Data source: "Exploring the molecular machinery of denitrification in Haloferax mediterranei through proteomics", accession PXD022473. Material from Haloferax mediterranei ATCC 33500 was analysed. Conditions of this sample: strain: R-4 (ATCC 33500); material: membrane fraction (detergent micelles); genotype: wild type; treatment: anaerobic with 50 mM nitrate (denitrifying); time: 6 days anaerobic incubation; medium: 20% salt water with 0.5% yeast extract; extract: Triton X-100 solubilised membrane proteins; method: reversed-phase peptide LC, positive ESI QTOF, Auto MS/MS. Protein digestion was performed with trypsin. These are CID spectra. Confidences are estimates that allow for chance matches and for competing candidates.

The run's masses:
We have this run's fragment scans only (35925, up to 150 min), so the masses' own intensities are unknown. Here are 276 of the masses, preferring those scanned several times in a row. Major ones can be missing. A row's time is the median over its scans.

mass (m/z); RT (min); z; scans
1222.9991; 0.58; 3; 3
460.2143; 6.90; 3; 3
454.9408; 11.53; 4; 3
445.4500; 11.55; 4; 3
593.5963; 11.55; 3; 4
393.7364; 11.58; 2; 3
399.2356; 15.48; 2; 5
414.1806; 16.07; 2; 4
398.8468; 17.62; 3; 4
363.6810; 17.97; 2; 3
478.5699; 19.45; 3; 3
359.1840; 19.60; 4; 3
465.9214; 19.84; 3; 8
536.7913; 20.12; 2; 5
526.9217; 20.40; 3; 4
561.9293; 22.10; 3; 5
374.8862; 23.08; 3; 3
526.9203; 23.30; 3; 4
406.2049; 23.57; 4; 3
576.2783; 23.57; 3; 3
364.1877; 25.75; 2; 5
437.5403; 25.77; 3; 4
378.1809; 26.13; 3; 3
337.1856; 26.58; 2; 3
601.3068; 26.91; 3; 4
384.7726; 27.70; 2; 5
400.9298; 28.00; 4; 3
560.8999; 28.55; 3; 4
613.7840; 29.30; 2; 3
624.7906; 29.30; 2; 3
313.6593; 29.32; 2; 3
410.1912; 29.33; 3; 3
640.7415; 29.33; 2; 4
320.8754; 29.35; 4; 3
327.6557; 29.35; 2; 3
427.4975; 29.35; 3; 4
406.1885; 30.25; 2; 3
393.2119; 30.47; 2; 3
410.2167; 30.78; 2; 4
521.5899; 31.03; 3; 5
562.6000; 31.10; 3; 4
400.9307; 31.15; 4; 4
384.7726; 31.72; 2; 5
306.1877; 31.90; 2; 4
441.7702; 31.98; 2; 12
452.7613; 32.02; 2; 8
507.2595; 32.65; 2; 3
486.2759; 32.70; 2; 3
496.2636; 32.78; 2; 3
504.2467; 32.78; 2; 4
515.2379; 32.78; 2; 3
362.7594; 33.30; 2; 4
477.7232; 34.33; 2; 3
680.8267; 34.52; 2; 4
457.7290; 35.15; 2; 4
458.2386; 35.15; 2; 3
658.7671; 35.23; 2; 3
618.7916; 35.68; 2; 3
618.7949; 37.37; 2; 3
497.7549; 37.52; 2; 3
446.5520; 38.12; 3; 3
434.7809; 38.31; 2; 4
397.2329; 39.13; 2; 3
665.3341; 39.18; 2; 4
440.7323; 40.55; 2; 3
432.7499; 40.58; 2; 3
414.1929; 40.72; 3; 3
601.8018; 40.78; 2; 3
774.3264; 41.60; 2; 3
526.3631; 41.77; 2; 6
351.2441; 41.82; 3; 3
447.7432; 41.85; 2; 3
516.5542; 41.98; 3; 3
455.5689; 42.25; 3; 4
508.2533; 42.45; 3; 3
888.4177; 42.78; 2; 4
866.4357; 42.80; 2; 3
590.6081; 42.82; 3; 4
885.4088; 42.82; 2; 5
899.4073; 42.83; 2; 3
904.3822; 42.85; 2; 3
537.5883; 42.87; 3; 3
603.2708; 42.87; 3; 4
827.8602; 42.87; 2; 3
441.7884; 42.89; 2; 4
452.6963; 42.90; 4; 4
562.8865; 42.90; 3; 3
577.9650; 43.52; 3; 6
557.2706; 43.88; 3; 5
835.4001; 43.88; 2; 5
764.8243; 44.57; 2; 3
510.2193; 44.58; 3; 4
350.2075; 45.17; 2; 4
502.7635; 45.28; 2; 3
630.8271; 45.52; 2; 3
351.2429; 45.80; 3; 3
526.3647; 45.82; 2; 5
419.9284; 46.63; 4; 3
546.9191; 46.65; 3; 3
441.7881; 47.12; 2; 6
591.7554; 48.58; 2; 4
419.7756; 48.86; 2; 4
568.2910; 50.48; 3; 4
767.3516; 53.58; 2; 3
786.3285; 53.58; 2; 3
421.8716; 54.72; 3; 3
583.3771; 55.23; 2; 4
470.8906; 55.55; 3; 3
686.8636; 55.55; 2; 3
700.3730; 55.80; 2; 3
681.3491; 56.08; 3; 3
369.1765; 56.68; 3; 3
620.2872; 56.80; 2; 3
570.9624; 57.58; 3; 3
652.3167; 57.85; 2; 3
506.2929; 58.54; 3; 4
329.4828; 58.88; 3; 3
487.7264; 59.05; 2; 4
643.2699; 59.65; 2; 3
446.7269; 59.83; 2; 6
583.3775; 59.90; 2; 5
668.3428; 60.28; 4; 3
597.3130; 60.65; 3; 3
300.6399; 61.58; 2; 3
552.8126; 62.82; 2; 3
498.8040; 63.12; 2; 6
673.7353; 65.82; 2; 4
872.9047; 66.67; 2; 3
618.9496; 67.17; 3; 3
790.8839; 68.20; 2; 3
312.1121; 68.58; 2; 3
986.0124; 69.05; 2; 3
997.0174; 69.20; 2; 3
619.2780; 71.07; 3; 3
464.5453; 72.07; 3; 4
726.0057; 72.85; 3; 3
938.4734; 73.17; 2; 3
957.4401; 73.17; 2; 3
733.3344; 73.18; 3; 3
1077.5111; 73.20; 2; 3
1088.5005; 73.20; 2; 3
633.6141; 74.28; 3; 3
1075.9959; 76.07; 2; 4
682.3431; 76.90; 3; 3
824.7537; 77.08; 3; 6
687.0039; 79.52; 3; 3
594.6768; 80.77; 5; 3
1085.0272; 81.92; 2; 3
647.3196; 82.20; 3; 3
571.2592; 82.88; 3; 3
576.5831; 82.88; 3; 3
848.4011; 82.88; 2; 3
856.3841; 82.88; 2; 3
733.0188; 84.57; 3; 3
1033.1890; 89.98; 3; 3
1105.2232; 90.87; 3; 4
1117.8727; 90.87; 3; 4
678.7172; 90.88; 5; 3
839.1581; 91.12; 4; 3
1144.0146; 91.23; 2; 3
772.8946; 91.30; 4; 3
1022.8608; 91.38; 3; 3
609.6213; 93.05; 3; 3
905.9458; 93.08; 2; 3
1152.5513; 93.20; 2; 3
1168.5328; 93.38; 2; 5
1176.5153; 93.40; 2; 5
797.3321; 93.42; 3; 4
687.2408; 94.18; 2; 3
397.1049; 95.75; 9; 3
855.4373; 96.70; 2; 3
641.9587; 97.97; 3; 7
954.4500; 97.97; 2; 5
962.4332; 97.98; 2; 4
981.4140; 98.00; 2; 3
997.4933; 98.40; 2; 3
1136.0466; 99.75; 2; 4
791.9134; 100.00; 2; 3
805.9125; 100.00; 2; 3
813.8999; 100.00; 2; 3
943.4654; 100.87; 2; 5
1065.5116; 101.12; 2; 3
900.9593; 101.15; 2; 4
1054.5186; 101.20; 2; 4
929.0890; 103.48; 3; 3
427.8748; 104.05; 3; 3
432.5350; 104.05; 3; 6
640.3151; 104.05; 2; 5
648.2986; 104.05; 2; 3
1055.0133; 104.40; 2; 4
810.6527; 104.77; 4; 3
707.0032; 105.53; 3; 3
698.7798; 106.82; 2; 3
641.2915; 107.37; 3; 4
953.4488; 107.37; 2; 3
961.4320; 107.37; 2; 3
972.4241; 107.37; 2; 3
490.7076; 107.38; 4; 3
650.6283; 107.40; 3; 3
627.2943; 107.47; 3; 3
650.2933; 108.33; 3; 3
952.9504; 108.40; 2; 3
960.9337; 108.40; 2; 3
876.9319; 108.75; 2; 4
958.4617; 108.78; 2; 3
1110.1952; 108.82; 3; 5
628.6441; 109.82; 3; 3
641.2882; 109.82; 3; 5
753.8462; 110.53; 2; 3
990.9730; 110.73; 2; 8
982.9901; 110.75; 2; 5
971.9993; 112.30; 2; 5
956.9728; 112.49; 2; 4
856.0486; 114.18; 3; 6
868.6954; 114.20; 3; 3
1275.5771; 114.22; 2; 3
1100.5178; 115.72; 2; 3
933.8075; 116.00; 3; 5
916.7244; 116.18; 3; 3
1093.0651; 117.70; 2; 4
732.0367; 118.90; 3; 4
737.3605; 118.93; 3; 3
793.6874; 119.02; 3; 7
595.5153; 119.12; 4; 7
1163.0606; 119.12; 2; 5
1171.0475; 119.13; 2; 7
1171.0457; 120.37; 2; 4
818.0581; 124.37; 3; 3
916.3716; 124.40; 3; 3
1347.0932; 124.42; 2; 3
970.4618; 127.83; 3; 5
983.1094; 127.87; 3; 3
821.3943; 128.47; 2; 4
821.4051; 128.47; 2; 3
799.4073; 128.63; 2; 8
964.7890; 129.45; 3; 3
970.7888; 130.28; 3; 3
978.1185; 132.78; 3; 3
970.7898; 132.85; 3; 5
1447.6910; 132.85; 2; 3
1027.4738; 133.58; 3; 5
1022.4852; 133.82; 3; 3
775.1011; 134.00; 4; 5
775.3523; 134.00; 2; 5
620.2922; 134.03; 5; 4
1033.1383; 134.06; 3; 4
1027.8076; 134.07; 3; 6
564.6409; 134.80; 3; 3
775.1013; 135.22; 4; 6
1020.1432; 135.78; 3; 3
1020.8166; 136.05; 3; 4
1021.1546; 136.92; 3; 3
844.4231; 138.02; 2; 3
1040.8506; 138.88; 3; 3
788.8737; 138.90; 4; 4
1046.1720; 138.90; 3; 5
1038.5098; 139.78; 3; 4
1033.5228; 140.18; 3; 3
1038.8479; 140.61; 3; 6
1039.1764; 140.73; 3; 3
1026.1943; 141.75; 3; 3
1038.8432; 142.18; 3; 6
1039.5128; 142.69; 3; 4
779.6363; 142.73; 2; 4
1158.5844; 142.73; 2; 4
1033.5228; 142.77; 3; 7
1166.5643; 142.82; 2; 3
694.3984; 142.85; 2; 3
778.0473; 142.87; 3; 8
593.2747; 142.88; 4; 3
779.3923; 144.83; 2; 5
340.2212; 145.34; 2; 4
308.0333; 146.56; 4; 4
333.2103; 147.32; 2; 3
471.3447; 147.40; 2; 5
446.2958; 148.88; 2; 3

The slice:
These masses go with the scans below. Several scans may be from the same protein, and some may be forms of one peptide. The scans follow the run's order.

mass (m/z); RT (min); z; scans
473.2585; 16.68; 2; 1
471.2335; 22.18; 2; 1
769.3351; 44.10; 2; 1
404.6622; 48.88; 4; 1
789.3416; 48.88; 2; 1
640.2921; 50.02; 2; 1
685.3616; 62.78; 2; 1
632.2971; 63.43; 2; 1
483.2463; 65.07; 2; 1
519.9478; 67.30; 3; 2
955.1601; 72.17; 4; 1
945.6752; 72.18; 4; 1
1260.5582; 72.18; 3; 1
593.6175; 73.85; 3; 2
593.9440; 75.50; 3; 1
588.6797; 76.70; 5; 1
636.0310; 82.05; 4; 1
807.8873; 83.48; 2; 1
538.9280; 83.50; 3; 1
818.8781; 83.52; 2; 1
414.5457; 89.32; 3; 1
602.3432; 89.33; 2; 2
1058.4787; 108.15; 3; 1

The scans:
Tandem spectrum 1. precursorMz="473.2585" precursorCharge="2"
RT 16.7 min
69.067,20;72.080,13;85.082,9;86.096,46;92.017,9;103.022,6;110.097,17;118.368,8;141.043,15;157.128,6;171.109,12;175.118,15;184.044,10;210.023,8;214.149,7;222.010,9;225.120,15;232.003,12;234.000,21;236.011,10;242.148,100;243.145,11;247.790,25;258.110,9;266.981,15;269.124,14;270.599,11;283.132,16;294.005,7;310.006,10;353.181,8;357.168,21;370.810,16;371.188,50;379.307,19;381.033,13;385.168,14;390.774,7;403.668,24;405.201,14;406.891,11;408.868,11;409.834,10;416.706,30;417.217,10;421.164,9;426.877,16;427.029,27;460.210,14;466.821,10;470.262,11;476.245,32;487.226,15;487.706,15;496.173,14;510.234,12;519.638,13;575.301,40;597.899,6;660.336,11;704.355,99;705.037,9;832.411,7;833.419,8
Putative peptide: IQEVATER [high]
From: Respiratory nitrate reductase subunit alpha (narG, I3R9M9)
Peak annotations: 72.080 (imm. V), 86.096 (imm. L/I), 175.118 (y1+), 225.120 (b2-NH3+), 242.148 (b2+), 353.181 (b3-H2O+), 371.188 (b3+), 405.201 (y3+), 416.706 (y7++), 470.262 (b4+), 476.245 (y4+), 575.301 (y5+), 704.355 (y6+), 832.411 (y7+)

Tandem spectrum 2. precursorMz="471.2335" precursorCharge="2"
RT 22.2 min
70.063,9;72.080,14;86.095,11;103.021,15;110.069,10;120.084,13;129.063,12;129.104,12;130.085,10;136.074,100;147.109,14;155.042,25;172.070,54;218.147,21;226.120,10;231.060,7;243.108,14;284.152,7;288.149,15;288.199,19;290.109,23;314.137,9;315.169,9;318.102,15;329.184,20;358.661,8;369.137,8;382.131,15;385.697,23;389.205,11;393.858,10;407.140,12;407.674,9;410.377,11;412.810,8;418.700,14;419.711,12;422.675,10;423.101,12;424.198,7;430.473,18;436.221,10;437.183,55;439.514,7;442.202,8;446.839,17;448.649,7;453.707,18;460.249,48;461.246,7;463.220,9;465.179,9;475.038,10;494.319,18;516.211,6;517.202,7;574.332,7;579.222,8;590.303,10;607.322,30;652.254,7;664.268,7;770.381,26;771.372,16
Putative peptide: GNYFNQAK [high]
From: Respiratory nitrate reductase subunit alpha (narG, I3R9M9)
Peak annotations: 120.084 (imm. F), 130.085 (y1-NH3+), 136.074 (imm. Y), 155.042 (b2-NH3+), 172.070 (b2+), 218.147 (y2+), 329.184 (y3-NH3+), 385.697 (y6++), 460.249 (y4+), 465.179 (b4-NH3+), 579.222 (b5-NH3+), 590.303 (y5-NH3+), 607.322 (y5+), 770.381 (y6+)

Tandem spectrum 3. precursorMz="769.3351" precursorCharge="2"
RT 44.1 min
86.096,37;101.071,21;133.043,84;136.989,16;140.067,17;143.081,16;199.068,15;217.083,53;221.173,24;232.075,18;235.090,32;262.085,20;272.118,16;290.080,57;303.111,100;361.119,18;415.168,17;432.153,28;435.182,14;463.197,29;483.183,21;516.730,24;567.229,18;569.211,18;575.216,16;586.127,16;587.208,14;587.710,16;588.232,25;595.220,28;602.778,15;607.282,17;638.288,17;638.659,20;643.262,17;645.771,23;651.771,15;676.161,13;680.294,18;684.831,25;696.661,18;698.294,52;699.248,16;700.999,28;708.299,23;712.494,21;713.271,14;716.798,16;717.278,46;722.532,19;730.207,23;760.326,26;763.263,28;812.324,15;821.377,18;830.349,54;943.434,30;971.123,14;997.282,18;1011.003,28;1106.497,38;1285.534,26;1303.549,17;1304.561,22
Putative peptide: AAC(cam)EYILEHSEES [high]
From: Respiratory nitrate reductase subunit alpha (narG, I3R9M9)
Peak annotations: 86.096 (imm. L/I), 133.043 (imm. C(cam)), 143.081 (b2+), 217.083 (y2-H2O+), 232.075 (internal-AC(cam)), 235.090 (y2+), 262.085 (internal-C(cam)E-CO), 290.080 (internal-C(cam)E), 303.111 (b3+), 361.119 (internal-AC(cam)E), 432.153 (b4+), 483.183 (internal-EHSE), 588.232 (y5+), 595.220 (b5+), 698.294 (y11++), 699.248 (y6-H2O+), 708.299 (b6+), 716.798 (b12++), 717.278 (y6+), 760.326 (precursor-H2O++), 821.377 (b7+), 830.349 (y7+), 943.434 (y8+), 1106.497 (y9+), 1285.534 (b11-H2O+), 1303.549 (b11+), 1304.561 (b11+ isotope)

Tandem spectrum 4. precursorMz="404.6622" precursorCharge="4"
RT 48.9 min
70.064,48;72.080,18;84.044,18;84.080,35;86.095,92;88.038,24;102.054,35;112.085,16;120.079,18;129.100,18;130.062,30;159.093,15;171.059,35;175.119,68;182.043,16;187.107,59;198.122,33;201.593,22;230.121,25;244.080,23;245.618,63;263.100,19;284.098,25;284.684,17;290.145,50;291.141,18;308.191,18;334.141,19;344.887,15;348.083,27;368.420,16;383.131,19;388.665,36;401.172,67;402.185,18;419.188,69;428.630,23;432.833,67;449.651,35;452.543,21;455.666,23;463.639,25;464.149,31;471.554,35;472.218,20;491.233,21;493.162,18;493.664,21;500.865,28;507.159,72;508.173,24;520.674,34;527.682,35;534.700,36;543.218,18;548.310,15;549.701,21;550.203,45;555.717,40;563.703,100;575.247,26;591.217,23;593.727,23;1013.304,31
Putative peptide: DWETGEEGALAEDR plus a calcium ion in place of two protons (+37.947 Da), site not determined [low]
From: Respiratory nitrate reductase subunit alpha (narG, I3R9M9), if the peptide is right
Peak annotations: 84.044 (imm. E-H2O), 86.095 (imm. L/I), 88.038 (imm. D), 102.054 (imm. E), 112.085 (imm. R-NH3), 159.093 (imm. W), 175.119 (y1+), 245.618 (y4++), 290.145 (y2+), 401.172 (y3-H2O+), 419.188 (y3+), 472.218 (y4-H2O+), 1013.304 (b9+)

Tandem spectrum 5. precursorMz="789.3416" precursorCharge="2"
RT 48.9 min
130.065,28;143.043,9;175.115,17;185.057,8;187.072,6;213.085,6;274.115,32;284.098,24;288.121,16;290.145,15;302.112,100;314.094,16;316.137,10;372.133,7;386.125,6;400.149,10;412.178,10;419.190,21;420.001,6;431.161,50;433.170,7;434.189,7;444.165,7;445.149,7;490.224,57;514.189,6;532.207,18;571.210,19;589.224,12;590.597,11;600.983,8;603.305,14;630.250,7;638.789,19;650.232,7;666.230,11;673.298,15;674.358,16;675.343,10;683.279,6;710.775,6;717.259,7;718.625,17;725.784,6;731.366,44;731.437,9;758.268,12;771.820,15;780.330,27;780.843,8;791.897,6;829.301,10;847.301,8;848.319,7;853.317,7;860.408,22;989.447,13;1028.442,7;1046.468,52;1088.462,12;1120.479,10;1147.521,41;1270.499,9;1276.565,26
Putative peptide: DWETGEEGALAEDR [very high]
From: Respiratory nitrate reductase subunit alpha (narG, I3R9M9)
Peak annotations: 187.072 (internal-GE), 274.115 (a2+), 284.098 (b2-H2O+), 288.121 (internal-ETG), 290.145 (y2+), 302.112 (b2+), 419.190 (y3+), 431.161 (b3+), 490.224 (y4+), 514.189 (b4-H2O+), 532.207 (b4+), 571.210 (b5-H2O+), 589.224 (b5+), 603.305 (y5+), 638.789 (y12++), 674.358 (y6+), 731.366 (y7+), 780.330 (precursor-H2O++), 829.301 (b7-H2O+), 847.301 (b7+), 860.408 (y8+), 989.447 (y9+), 1046.468 (y10+), 1088.462 (b10+), 1147.521 (y11+), 1270.499 (b12-H2O+), 1276.565 (y12+)

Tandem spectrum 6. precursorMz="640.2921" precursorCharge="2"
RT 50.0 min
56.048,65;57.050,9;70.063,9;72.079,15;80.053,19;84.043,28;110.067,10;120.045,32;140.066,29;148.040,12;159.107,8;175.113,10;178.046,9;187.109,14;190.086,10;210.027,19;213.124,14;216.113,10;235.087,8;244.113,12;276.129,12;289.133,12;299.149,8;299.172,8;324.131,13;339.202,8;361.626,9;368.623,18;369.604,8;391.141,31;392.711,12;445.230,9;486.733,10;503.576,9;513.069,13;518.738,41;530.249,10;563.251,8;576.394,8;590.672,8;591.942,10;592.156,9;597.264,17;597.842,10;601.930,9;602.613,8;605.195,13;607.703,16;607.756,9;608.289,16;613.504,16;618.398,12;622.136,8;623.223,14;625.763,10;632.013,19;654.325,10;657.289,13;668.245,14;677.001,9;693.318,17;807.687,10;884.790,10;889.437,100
Putative peptide: GWM(ox)PVYPEER [high]
From: Respiratory nitrate reductase subunit alpha (narG, I3R9M9)
Peak annotations: 70.063 (imm. P), 72.079 (imm. V), 84.043 (imm. E-H2O), 216.113 (a2+), 391.141 (b3+), 518.738 (y8++), 530.249 (y4+), 608.289 (precursor-CH4SO++), 693.318 (y5+), 889.437 (y7+)

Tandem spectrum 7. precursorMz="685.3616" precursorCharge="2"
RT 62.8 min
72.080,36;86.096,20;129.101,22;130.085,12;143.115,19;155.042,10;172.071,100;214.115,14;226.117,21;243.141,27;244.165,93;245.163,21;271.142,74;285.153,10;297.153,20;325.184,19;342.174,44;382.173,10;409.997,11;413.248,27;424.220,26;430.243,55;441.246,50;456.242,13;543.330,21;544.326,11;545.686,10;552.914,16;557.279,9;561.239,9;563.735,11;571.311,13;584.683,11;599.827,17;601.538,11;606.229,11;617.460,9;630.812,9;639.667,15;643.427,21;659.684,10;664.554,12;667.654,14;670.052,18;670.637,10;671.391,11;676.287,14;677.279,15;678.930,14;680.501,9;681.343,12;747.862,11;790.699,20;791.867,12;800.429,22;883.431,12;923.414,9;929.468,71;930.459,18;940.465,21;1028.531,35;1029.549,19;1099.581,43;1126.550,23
Putative peptide: GNVAVEEQLWPK [very high]
From: Respiratory nitrate reductase subunit alpha (narG, I3R9M9)
Peak annotations: 72.080 (imm. V), 86.096 (imm. L/I), 129.101 (y1-H2O+), 130.085 (y1-NH3+), 155.042 (b2-NH3+), 172.071 (b2+), 243.141 (a3+), 244.165 (y2+), 271.142 (b3+), 285.153 (internal-NVA), 342.174 (b4+), 413.248 (a5+), 424.220 (b5-NH3+), 430.243 (y3+), 441.246 (b5+), 456.242 (y7-H2O++), 543.330 (y4+), 599.827 (y10++), 671.391 (y5+), 800.429 (y6+), 929.468 (y7+), 940.465 (b9+), 1028.531 (y8+), 1099.581 (y9+), 1126.550 (b10+)

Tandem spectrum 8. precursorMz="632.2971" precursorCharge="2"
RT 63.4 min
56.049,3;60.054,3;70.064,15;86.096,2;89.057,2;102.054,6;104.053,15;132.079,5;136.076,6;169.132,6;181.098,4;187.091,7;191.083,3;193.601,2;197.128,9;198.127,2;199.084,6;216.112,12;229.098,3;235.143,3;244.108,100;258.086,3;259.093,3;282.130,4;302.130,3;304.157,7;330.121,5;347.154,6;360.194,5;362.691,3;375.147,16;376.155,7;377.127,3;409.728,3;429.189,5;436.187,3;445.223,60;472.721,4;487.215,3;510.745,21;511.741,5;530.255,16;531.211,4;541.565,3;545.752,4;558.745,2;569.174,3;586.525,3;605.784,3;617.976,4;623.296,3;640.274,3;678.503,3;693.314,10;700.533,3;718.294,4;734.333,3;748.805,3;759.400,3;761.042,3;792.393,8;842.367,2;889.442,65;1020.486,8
Against scan 6, the neutral mass is about 15.99 Da lighter. The peaks in common include that scan's y4+, y5+ and y7+. Moved by the same mass, divided by the ion's charge: scan 6's b3+ to 375.147, y8++ to 510.745.
Putative peptide: GWMPVYPEER [very high]
From: Respiratory nitrate reductase subunit alpha (narG, I3R9M9)
Peak annotations: 70.064 (imm. P), 102.054 (imm. E), 104.053 (imm. M), 136.076 (imm. Y), 169.132 (internal-PV-CO), 197.128 (internal-PV), 216.112 (a2+), 244.108 (b2+), 259.093 (internal-EE), 304.157 (y2+), 347.154 (a3+), 360.194 (internal-PVY), 375.147 (b3+), 445.223 (y7++), 510.745 (y8++), 530.255 (y4+), 623.296 (precursor-H2O++), 693.314 (y5+), 734.333 (b6+), 792.393 (y6+), 889.442 (y7+), 1020.486 (y8+)

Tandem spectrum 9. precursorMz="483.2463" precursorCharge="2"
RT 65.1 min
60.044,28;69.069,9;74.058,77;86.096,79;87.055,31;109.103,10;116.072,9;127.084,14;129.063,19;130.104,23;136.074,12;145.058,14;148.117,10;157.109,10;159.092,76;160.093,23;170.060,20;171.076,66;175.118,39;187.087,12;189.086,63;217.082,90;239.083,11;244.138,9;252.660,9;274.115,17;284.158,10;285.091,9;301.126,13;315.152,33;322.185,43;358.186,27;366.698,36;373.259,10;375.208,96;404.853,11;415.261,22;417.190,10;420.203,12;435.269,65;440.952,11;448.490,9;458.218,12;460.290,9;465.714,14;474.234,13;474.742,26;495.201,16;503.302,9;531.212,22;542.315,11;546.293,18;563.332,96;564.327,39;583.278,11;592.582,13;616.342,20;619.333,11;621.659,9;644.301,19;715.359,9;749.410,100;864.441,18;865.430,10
Putative peptide: TDWQIFR [very high]
From: Respiratory nitrate reductase subunit alpha (narG, I3R9M9)
Peak annotations: 74.058 (imm. T), 86.096 (imm. L/I), 157.109 (y1-H2O+), 159.092 (imm. W), 160.093 (imm. W isotope), 175.118 (y1+), 189.086 (a2+), 217.082 (b2+), 322.185 (y2+), 366.698 (y5-NH3++), 375.208 (y5++), 435.269 (y3+), 474.234 (precursor-H2O++), 474.742 (precursor-NH3++), 531.212 (b4+), 546.293 (y4-NH3+), 563.332 (y4+), 644.301 (b5+), 749.410 (y5+), 864.441 (y6+)

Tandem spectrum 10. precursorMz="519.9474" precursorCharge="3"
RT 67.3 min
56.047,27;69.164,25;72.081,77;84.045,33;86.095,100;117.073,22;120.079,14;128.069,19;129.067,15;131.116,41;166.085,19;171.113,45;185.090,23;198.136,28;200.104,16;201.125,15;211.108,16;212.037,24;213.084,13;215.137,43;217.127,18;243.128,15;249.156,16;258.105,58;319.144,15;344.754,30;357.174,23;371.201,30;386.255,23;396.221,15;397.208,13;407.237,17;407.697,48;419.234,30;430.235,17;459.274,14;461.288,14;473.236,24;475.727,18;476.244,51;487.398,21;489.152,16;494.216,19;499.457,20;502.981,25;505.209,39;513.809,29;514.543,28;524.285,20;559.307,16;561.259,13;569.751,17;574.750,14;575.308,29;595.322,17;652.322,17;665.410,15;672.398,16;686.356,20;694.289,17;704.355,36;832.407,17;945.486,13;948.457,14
Putative peptide: (carb)-ELAQKIQEVATER [very low] / ELAQK(carb)IQEVATER [very low]
These differ only in where the modification sits.
From: Respiratory nitrate reductase subunit alpha (narG, I3R9M9), if the peptide is right
Peak annotations for the first candidate: 72.081 (imm. V), 84.045 (imm. E-H2O), 86.095 (imm. L/I), 357.174 (b3+), 407.697 (y7-H2O++), 476.244 (y4+), 575.308 (y5+), 595.322 (b5-H2O+), 704.355 (y6+), 832.407 (y7+), 945.486 (y8+)

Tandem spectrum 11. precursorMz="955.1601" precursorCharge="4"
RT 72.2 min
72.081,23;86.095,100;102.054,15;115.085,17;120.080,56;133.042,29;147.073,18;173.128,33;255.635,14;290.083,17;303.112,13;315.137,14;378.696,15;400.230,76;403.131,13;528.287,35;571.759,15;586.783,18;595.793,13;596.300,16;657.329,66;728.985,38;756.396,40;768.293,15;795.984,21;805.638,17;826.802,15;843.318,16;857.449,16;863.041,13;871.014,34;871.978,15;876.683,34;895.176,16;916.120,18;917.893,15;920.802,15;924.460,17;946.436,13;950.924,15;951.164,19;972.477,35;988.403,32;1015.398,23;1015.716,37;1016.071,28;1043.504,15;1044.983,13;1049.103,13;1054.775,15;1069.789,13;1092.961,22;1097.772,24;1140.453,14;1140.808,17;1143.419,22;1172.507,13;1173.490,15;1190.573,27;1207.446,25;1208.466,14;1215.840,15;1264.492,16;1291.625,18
Putative peptide: AAC(cam)EYILEHSEESNPADSDEQITFADTVEQPQR with a calcium ion in place of two protons (+37.947 Da) (unlocalised) [low]
From: Respiratory nitrate reductase subunit alpha (narG, I3R9M9), if the peptide is right
Peak annotations: 72.081 (imm. V), 86.095 (imm. L/I), 102.054 (imm. E), 115.085 (a2+), 120.080 (imm. F), 133.042 (imm. C(cam)), 303.112 (b3+), 378.696 (y6++), 400.230 (y3+), 528.287 (y4+), 586.783 (y10-H2O++), 595.793 (y10++), 596.300 (y10++ isotope), 657.329 (y5+), 756.396 (y6+), 857.449 (y7+), 972.477 (y8+), 1043.504 (y9+), 1092.961 (y19++), 1143.419 (b20++), 1172.507 (y30+++), 1190.573 (y10+), 1207.446 (b21++), 1291.625 (y11+)

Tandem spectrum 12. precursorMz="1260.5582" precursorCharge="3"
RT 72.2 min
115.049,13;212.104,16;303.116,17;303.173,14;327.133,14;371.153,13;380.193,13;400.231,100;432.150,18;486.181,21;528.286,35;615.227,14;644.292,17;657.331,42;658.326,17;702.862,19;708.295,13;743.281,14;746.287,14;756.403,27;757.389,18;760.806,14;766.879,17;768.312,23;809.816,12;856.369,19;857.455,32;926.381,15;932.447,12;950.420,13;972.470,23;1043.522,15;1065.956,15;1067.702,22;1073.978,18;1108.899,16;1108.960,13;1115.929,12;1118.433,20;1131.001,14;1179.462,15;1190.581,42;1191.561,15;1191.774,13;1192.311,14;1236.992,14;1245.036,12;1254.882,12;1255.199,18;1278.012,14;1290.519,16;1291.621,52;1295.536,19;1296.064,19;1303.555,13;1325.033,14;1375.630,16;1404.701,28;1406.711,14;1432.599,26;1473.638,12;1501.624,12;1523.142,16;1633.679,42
Relative to scan 3, the neutral mass is about 2242.00 Da heavier. The peaks in common include that scan's b3+, b4+, b6+ and b11+.
Putative peptide: AAC(cam)EYILEHSEESNPADSDEQITFADTVEQPQR [very high]
From: Respiratory nitrate reductase subunit alpha (narG, I3R9M9)
Peak annotations: 212.104 (internal-NP), 303.116 (b3+), 303.173 (y2+), 371.153 (internal-PADS), 380.193 (internal-LEH), 400.231 (y3+), 432.150 (b4+), 486.181 (internal-PADSD), 528.286 (y4+), 615.227 (internal-PADSDE), 657.331 (y5+), 702.862 (y12++), 708.295 (b6+), 756.403 (y6+), 766.879 (y13++), 857.455 (y7+), 932.447 (y16++), 950.420 (b8+), 972.470 (y8+), 1043.522 (y9+), 1073.978 (y19++), 1115.929 (b20-NH3++), 1131.001 (y20++), 1179.462 (b21-H2O++), 1190.581 (y10+), 1245.036 (b22++), 1254.882 (precursor-NH3+++), 1291.621 (y11+), 1295.536 (b23++), 1303.555 (b11+), 1404.701 (y12+), 1432.599 (b12+), 1501.624 (b13-H2O+), 1633.679 (b14+)

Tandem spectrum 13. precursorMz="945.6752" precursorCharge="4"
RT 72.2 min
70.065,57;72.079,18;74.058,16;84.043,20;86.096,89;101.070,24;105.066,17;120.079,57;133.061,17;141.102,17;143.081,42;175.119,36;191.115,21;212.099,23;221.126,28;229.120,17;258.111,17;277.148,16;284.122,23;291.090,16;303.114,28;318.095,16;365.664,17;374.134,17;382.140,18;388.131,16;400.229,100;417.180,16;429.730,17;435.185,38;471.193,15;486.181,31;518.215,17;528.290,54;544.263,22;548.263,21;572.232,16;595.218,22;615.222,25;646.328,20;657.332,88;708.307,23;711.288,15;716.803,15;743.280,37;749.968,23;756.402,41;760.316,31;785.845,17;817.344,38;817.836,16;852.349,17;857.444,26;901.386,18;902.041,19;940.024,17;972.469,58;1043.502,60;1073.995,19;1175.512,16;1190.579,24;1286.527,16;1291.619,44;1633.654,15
The same neutral mass as scan 12, in a different charge state and at about the same time. Shared peaks include scan 12's y5+, y6+, y7+, y8+, y9+, y10+, y11+ and y19++.
Putative peptide: AAC(cam)EYILEHSEESNPADSDEQITFADTVEQPQR [very high]
From: Respiratory nitrate reductase subunit alpha (narG, I3R9M9)
Peak annotations: 70.065 (imm. P), 72.079 (imm. V), 86.096 (imm. L/I), 101.070 (imm. Q), 120.079 (imm. F), 143.081 (b2+), 175.119 (y1+), 284.122 (internal-PAD), 303.114 (b3+), 318.095 (internal-DSD), 400.229 (y3+), 435.185 (internal-TFAD), 486.181 (internal-PADSD), 528.290 (y4+), 595.218 (b5+), 615.222 (internal-PADSDE), 646.328 (y11++), 657.332 (y5+), 708.307 (b6+), 716.803 (b12++), 756.402 (y6+), 760.316 (b13++), 817.344 (b14++), 857.444 (y7+), 901.386 (b16++), 972.469 (y8+), 1043.502 (y9+), 1073.995 (y19++), 1190.579 (y10+), 1286.527 (b23-H2O++), 1291.619 (y11+), 1633.654 (b14+)

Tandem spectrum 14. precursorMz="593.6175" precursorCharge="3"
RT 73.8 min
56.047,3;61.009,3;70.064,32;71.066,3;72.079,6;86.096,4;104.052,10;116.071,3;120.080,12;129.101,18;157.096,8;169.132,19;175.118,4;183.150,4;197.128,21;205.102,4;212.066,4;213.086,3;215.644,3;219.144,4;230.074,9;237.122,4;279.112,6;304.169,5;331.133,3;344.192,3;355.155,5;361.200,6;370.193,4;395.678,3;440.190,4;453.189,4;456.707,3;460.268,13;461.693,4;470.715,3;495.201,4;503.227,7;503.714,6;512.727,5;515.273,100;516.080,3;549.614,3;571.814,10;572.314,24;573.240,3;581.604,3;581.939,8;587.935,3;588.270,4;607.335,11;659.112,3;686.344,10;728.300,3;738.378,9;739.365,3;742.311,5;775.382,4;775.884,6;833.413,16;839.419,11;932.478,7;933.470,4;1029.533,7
Putative peptide: DNGSRPDPTTMFVWR [very high]
From: Respiratory nitrate reductase subunit alpha (narG, I3R9M9)
Peak annotations: 70.064 (imm. P), 72.079 (imm. V), 104.052 (imm. M), 120.080 (imm. F), 175.118 (y1+), 212.066 (b2-H2O+), 230.074 (b2+), 304.169 (y4++), 361.200 (y2+), 460.268 (y3+), 470.715 (b9++), 512.727 (b10-NH3++), 587.935 (precursor-NH3+++), 588.270 (precursor-NH3+++ isotope), 607.335 (y4+), 738.378 (y5+), 742.311 (b7+), 775.382 (y13++), 775.884 (y13++ isotope), 839.419 (y6+)

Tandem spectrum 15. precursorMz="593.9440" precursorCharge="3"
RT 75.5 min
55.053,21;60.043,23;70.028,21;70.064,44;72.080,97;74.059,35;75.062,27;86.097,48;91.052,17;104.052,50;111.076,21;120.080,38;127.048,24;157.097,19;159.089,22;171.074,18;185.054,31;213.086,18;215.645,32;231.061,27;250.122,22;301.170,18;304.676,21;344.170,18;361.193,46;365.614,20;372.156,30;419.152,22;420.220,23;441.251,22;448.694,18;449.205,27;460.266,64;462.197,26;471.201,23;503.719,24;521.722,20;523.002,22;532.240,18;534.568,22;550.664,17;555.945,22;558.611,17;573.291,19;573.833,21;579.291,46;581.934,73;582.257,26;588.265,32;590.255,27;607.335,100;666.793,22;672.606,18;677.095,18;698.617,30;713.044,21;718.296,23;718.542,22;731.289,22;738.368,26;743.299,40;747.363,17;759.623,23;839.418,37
Compared with scan 14, the neutral mass is about 0.98 Da heavier. The peaks in common include that scan's y2+, y3+, y4+, y5+ and y6+. Shifted by that mass, divided by the ion's charge: that scan's b2+ to 231.061, b7+ to 743.299, b9++ to 471.201.
Putative peptide: DN(deam)GSRPDPTTMFVWR [high]
From: Respiratory nitrate reductase subunit alpha (narG, I3R9M9)
Peak annotations: 60.043 (imm. S), 70.064 (imm. P), 72.080 (imm. V), 74.059 (imm. T), 104.052 (imm. M), 120.080 (imm. F), 159.089 (imm. W), 213.086 (internal-PD), 231.061 (b2+), 344.170 (y2-NH3+), 361.193 (y2+), 372.156 (b7++), 420.220 (y6++), 460.266 (y3+), 462.197 (b9-H2O++), 471.201 (b9++), 521.722 (b10++), 588.265 (precursor-NH3+++), 607.335 (y4+), 738.368 (y5+), 743.299 (b7+), 839.418 (y6+)

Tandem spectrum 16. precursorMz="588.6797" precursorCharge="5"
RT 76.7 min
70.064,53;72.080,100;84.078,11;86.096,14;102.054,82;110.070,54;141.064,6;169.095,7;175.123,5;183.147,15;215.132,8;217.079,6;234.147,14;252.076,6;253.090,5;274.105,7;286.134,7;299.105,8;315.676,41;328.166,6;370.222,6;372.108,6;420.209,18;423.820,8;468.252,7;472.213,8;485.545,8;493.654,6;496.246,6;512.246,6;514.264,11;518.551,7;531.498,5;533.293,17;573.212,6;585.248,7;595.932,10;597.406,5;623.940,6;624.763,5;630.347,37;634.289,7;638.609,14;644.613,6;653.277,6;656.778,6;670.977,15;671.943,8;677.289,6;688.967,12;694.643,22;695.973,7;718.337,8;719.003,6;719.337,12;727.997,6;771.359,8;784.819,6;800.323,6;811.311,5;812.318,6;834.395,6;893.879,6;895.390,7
Putative peptide: HDLSMTDMHTYVHPFTPAVEPLGESK [high]
From: Respiratory nitrate reductase subunit alpha (narG, I3R9M9)
Peak annotations: 70.064 (imm. P), 72.080 (imm. V), 86.096 (imm. L/I), 102.054 (imm. E), 110.070 (imm. H), 234.147 (y2+), 253.090 (b2+), 274.105 (internal-GES), 315.676 (y6++), 420.209 (y4+), 514.264 (internal-PFTPA), 533.293 (y5+), 585.248 (b10++), 630.347 (y6+), 638.609 (b16+++), 670.977 (b17+++), 694.643 (b18+++), 784.819 (b13++), 800.323 (b7+)

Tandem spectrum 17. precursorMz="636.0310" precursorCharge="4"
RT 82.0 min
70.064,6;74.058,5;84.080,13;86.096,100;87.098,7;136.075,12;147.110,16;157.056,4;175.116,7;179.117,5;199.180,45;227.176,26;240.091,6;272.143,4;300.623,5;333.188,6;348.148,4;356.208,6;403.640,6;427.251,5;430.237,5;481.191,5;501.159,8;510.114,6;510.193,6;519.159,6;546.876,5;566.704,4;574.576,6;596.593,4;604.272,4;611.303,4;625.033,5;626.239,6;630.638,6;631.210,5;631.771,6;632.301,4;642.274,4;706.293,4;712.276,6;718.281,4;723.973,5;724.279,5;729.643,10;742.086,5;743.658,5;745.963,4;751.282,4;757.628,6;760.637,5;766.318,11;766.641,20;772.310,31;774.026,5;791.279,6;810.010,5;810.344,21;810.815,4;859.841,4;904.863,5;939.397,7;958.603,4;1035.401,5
Putative peptide: LLEAGDHWTSDIEDGEAYAPWK with a calcium ion in place of two protons (+37.947 Da) (unlocalised) [very low]
From: Respiratory nitrate reductase subunit alpha (narG, I3R9M9), if the peptide is right
Peak annotations: 70.064 (imm. P), 74.058 (imm. T), 84.080 (imm. K-NH3), 86.096 (imm. L/I), 87.098 (imm. L/I isotope), 136.075 (imm. Y), 147.110 (y1+), 199.180 (a2+), 227.176 (b2+), 333.188 (y2+), 427.251 (b4+), 430.237 (y3+), 604.272 (b11-H2O++), 631.771 (precursor-NH3++++), 751.282 (y13-NH3++), 772.310 (y20+++), 810.010 (y21+++), 810.344 (y14++), 939.397 (b17++)

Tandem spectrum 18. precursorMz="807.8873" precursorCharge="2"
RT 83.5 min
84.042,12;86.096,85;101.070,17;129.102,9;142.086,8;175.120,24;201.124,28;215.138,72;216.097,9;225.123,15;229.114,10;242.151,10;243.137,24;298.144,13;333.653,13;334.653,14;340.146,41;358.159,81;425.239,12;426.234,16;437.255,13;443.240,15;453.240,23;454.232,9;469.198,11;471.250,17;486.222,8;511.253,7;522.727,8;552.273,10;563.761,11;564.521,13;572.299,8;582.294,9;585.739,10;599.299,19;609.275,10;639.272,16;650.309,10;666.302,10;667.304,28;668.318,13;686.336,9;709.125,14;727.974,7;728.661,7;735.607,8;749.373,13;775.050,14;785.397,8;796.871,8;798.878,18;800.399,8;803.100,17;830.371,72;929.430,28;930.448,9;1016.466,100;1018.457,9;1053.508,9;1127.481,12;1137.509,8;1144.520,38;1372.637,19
Putative peptide: EIDLQSVYDDYVR [very high]
From: Respiratory nitrate reductase subunit alpha (narG, I3R9M9)
Peak annotations: 86.096 (imm. L/I), 101.070 (imm. Q), 175.120 (y1+), 215.138 (a2+), 216.097 (internal-QS), 225.123 (b2-H2O+), 242.151 (internal-LQ), 243.137 (b2+), 340.146 (b3-H2O+), 358.159 (b3+), 437.255 (y3+), 453.240 (b4-H2O+), 471.250 (b4+), 552.273 (y4+), 563.761 (y9-H2O++), 599.299 (b5+), 667.304 (y5+), 668.318 (b6-H2O+), 686.336 (b6+), 785.397 (b7+), 798.878 (precursor-H2O++), 830.371 (y6+), 929.430 (y7+), 930.448 (b8-H2O+), 1016.466 (y8+), 1127.481 (y9-NH3+), 1144.520 (y9+), 1372.637 (y11+)

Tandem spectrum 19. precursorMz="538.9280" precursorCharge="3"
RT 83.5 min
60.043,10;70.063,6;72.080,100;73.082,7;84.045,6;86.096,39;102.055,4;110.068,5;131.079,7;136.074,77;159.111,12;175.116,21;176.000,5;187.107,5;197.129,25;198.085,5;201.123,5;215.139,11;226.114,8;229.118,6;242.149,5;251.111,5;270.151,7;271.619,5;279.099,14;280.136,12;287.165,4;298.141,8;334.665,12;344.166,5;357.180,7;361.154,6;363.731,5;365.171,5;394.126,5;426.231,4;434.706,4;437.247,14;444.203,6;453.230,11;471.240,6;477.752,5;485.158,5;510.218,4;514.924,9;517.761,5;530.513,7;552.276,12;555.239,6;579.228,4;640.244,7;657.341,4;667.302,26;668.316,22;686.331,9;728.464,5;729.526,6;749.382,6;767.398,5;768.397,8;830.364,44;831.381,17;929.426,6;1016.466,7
Same neutral mass as scan 18, in a different charge state and at about the same time. Shared peaks include that scan's b6+, y1+, y3+, y4+, y5+, y6+, y7+ and y8+.
Putative peptide: EIDLQSVYDDYVR [very high]
From: Respiratory nitrate reductase subunit alpha (narG, I3R9M9)
Peak annotations: 60.043 (imm. S), 72.080 (imm. V), 73.082 (imm. V isotope), 84.045 (imm. E-H2O), 86.096 (imm. L/I), 102.055 (a1+), 136.074 (imm. Y), 159.111 (internal-SV-CO), 175.116 (y1+), 187.107 (internal-SV), 201.123 (internal-ID-CO), 215.139 (a2+), 229.118 (internal-ID), 242.149 (internal-LQ), 437.247 (y3+), 444.203 (internal-DLQS), 453.230 (b4-H2O+), 471.240 (b4+), 552.276 (y4+), 667.302 (y5+), 668.316 (b6-H2O+), 686.331 (b6+), 767.398 (b7-H2O+), 830.364 (y6+), 929.426 (y7+), 1016.466 (y8+)

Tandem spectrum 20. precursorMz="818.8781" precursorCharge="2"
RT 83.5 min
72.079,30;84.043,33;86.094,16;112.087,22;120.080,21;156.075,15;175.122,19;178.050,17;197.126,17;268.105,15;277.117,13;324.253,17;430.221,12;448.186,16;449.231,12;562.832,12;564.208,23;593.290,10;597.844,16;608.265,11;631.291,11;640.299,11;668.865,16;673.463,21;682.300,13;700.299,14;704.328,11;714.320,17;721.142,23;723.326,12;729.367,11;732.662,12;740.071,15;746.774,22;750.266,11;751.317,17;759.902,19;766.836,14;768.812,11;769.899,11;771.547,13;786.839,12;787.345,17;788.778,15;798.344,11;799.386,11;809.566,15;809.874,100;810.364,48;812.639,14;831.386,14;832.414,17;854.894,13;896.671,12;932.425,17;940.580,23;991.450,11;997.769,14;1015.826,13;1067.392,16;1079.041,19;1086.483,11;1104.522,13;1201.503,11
Putative peptide: unknown

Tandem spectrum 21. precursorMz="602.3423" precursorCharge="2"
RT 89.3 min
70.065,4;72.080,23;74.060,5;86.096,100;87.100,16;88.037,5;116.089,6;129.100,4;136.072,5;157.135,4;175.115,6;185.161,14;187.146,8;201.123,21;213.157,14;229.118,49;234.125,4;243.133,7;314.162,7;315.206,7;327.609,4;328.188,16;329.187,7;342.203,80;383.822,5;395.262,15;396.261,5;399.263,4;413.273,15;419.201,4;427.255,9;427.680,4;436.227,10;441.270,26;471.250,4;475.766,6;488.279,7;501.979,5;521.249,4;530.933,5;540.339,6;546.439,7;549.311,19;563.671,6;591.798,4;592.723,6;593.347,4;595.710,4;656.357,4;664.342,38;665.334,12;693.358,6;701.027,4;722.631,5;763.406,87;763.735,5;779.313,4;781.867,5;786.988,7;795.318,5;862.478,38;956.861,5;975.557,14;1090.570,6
Putative peptide: LDLVVDINFR [very high]
From: Respiratory nitrate reductase subunit alpha (narG, I3R9M9)
Peak annotations: 72.080 (imm. V), 86.096 (imm. L/I), 87.100 (imm. L/I isotope), 201.123 (a2+), 213.157 (internal-LV), 229.118 (b2+), 328.188 (internal-DLV), 342.203 (b3+), 413.273 (a4+), 419.201 (y3-NH3+), 427.255 (internal-DLVV), 436.227 (y3+), 441.270 (b4+), 488.279 (y8++), 540.339 (b5+), 549.311 (y4+), 664.342 (y5+), 763.406 (y6+), 862.478 (y7+), 975.557 (y8+), 1090.570 (y9+)

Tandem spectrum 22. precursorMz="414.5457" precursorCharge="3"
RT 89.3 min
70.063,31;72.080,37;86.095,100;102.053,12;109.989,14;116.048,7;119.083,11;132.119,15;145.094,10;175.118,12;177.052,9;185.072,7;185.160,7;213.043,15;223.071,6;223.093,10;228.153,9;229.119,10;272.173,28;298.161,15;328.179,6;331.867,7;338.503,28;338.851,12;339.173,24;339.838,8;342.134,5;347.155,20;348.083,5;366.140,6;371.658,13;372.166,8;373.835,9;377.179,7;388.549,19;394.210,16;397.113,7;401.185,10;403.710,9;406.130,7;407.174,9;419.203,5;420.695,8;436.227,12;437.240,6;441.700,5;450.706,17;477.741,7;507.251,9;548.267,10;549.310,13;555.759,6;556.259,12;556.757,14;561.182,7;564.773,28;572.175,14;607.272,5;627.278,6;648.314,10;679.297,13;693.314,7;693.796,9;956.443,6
Against scan 21, this peptide measures about 37.95 Da heavier. Shared peaks include that scan's b2+, y3+ and y4+. Moved by the same mass, divided by the ion's charge: scan 21's y8++ to 507.251.
Putative peptide: LDLVVDINFR plus a calcium ion in place of two protons (+37.947 Da), site not determined [high]
From: Respiratory nitrate reductase subunit alpha (narG, I3R9M9)
Peak annotations: 72.080 (imm. V), 86.095 (imm. L/I), 175.118 (y1+), 229.119 (b2+), 401.185 (y6++), 419.203 (y3-NH3+), 436.227 (y3+), 507.251 (y8++), 549.310 (y4+), 555.759 (y9-H2O++), 556.259 (y9-NH3++), 556.757 (y9-NH3++ isotope), 564.773 (y9++), 693.314 (b6+)

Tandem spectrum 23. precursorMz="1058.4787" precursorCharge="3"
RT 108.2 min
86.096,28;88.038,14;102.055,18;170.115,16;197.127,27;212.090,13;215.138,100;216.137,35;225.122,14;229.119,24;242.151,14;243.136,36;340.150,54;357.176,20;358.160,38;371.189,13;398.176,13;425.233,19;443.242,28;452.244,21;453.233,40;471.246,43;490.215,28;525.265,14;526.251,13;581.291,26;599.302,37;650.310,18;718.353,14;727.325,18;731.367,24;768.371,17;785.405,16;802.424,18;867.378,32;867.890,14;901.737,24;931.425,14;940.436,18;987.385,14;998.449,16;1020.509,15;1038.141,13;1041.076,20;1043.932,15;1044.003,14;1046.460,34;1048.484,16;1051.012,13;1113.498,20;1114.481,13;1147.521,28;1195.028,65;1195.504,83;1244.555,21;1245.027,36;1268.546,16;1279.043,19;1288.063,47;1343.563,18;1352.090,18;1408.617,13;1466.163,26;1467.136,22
Against scan 18, the neutral mass is about 1558.65 Da heavier. The peaks in common include scan 18's b2+, b3+, b4+, b5+ and b7+.
Putative peptide: EIDLQSVYDDYVRDWETGEEGALAEDR [high]
From: Respiratory nitrate reductase subunit alpha (narG, I3R9M9)
Peak annotations: 86.096 (imm. L/I), 88.038 (imm. D), 102.055 (a1+), 215.138 (a2+), 225.122 (b2-H2O+), 229.119 (internal-ID), 242.151 (internal-LQ), 243.136 (b2+), 340.150 (b3-H2O+), 357.176 (y7-H2O++), 358.160 (b3+), 371.189 (internal-EGAL), 453.233 (b4-H2O+), 471.246 (b4+), 581.291 (b5-H2O+), 599.302 (b5+), 731.367 (y7+), 768.371 (b7-NH3+), 785.405 (b7+), 867.378 (y15++), 931.425 (b8-NH3+), 940.436 (b15-H2O++), 998.449 (y17++), 1046.460 (y10+), 1113.498 (y19++), 1147.521 (y11+), 1195.028 (y20++), 1244.555 (y21++), 1279.043 (y22-H2O++), 1288.063 (y22++), 1343.563 (y23-NH3++), 1352.090 (y23++), 1408.617 (y24++), 1466.163 (y25++)

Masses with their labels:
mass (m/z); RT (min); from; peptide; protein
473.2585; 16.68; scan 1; IQEVATER; narG
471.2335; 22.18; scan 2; GNYFNQAK; narG
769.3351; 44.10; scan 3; AAC(cam)EYILEHSEES; narG
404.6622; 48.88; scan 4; DWETGEEGALAEDR, carrying a calcium ion in place of two protons (+37.947 Da) at an undetermined site (only a guess); narG, if the peptide is right
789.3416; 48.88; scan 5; DWETGEEGALAEDR; narG
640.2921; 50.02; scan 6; GWM(ox)PVYPEER; narG
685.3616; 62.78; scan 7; GNVAVEEQLWPK; narG
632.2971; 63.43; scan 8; GWMPVYPEER; narG
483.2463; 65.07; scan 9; TDWQIFR; narG
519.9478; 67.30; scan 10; (carb)-ELAQKIQEVATER (only a guess); narG, if the peptide is right
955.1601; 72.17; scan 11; AAC(cam)EYILEHSEESNPADSDEQITFADTVEQPQR and a calcium ion in place of two protons (+37.947 Da), position not fixed by the fragments (only a guess); narG, if the peptide is right
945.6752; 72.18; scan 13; AAC(cam)EYILEHSEESNPADSDEQITFADTVEQPQR; narG
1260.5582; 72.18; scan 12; AAC(cam)EYILEHSEESNPADSDEQITFADTVEQPQR; narG
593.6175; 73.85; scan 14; DNGSRPDPTTMFVWR; narG
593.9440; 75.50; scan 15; DN(deam)GSRPDPTTMFVWR; narG
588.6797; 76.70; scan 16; HDLSMTDMHTYVHPFTPAVEPLGESK; narG
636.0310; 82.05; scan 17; LLEAGDHWTSDIEDGEAYAPWK + a calcium ion in place of two protons (+37.947 Da) (site open) (only a guess); narG, if the peptide is right
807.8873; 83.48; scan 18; EIDLQSVYDDYVR; narG
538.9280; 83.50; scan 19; EIDLQSVYDDYVR; narG
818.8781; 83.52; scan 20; unknown; -
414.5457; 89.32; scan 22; LDLVVDINFR with a calcium ion in place of two protons (+37.947 Da); the site is not settled; narG
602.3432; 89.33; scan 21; LDLVVDINFR; narG
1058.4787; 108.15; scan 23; EIDLQSVYDDYVRDWETGEEGALAEDR; narG

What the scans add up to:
- Scans 1, 2, 3, 5, 6, 7, 8, 9, 12, 13, 14, 15, 16, 18, 19, 21, 22 and 23: 13 peptides of Respiratory nitrate reductase subunit alpha (narG, I3R9M9). These scans cover residues 580-634, 655-687, 693-700 and 713-772 of its 984 residues. Scans 4, 10, 11 and 17 may belong here too.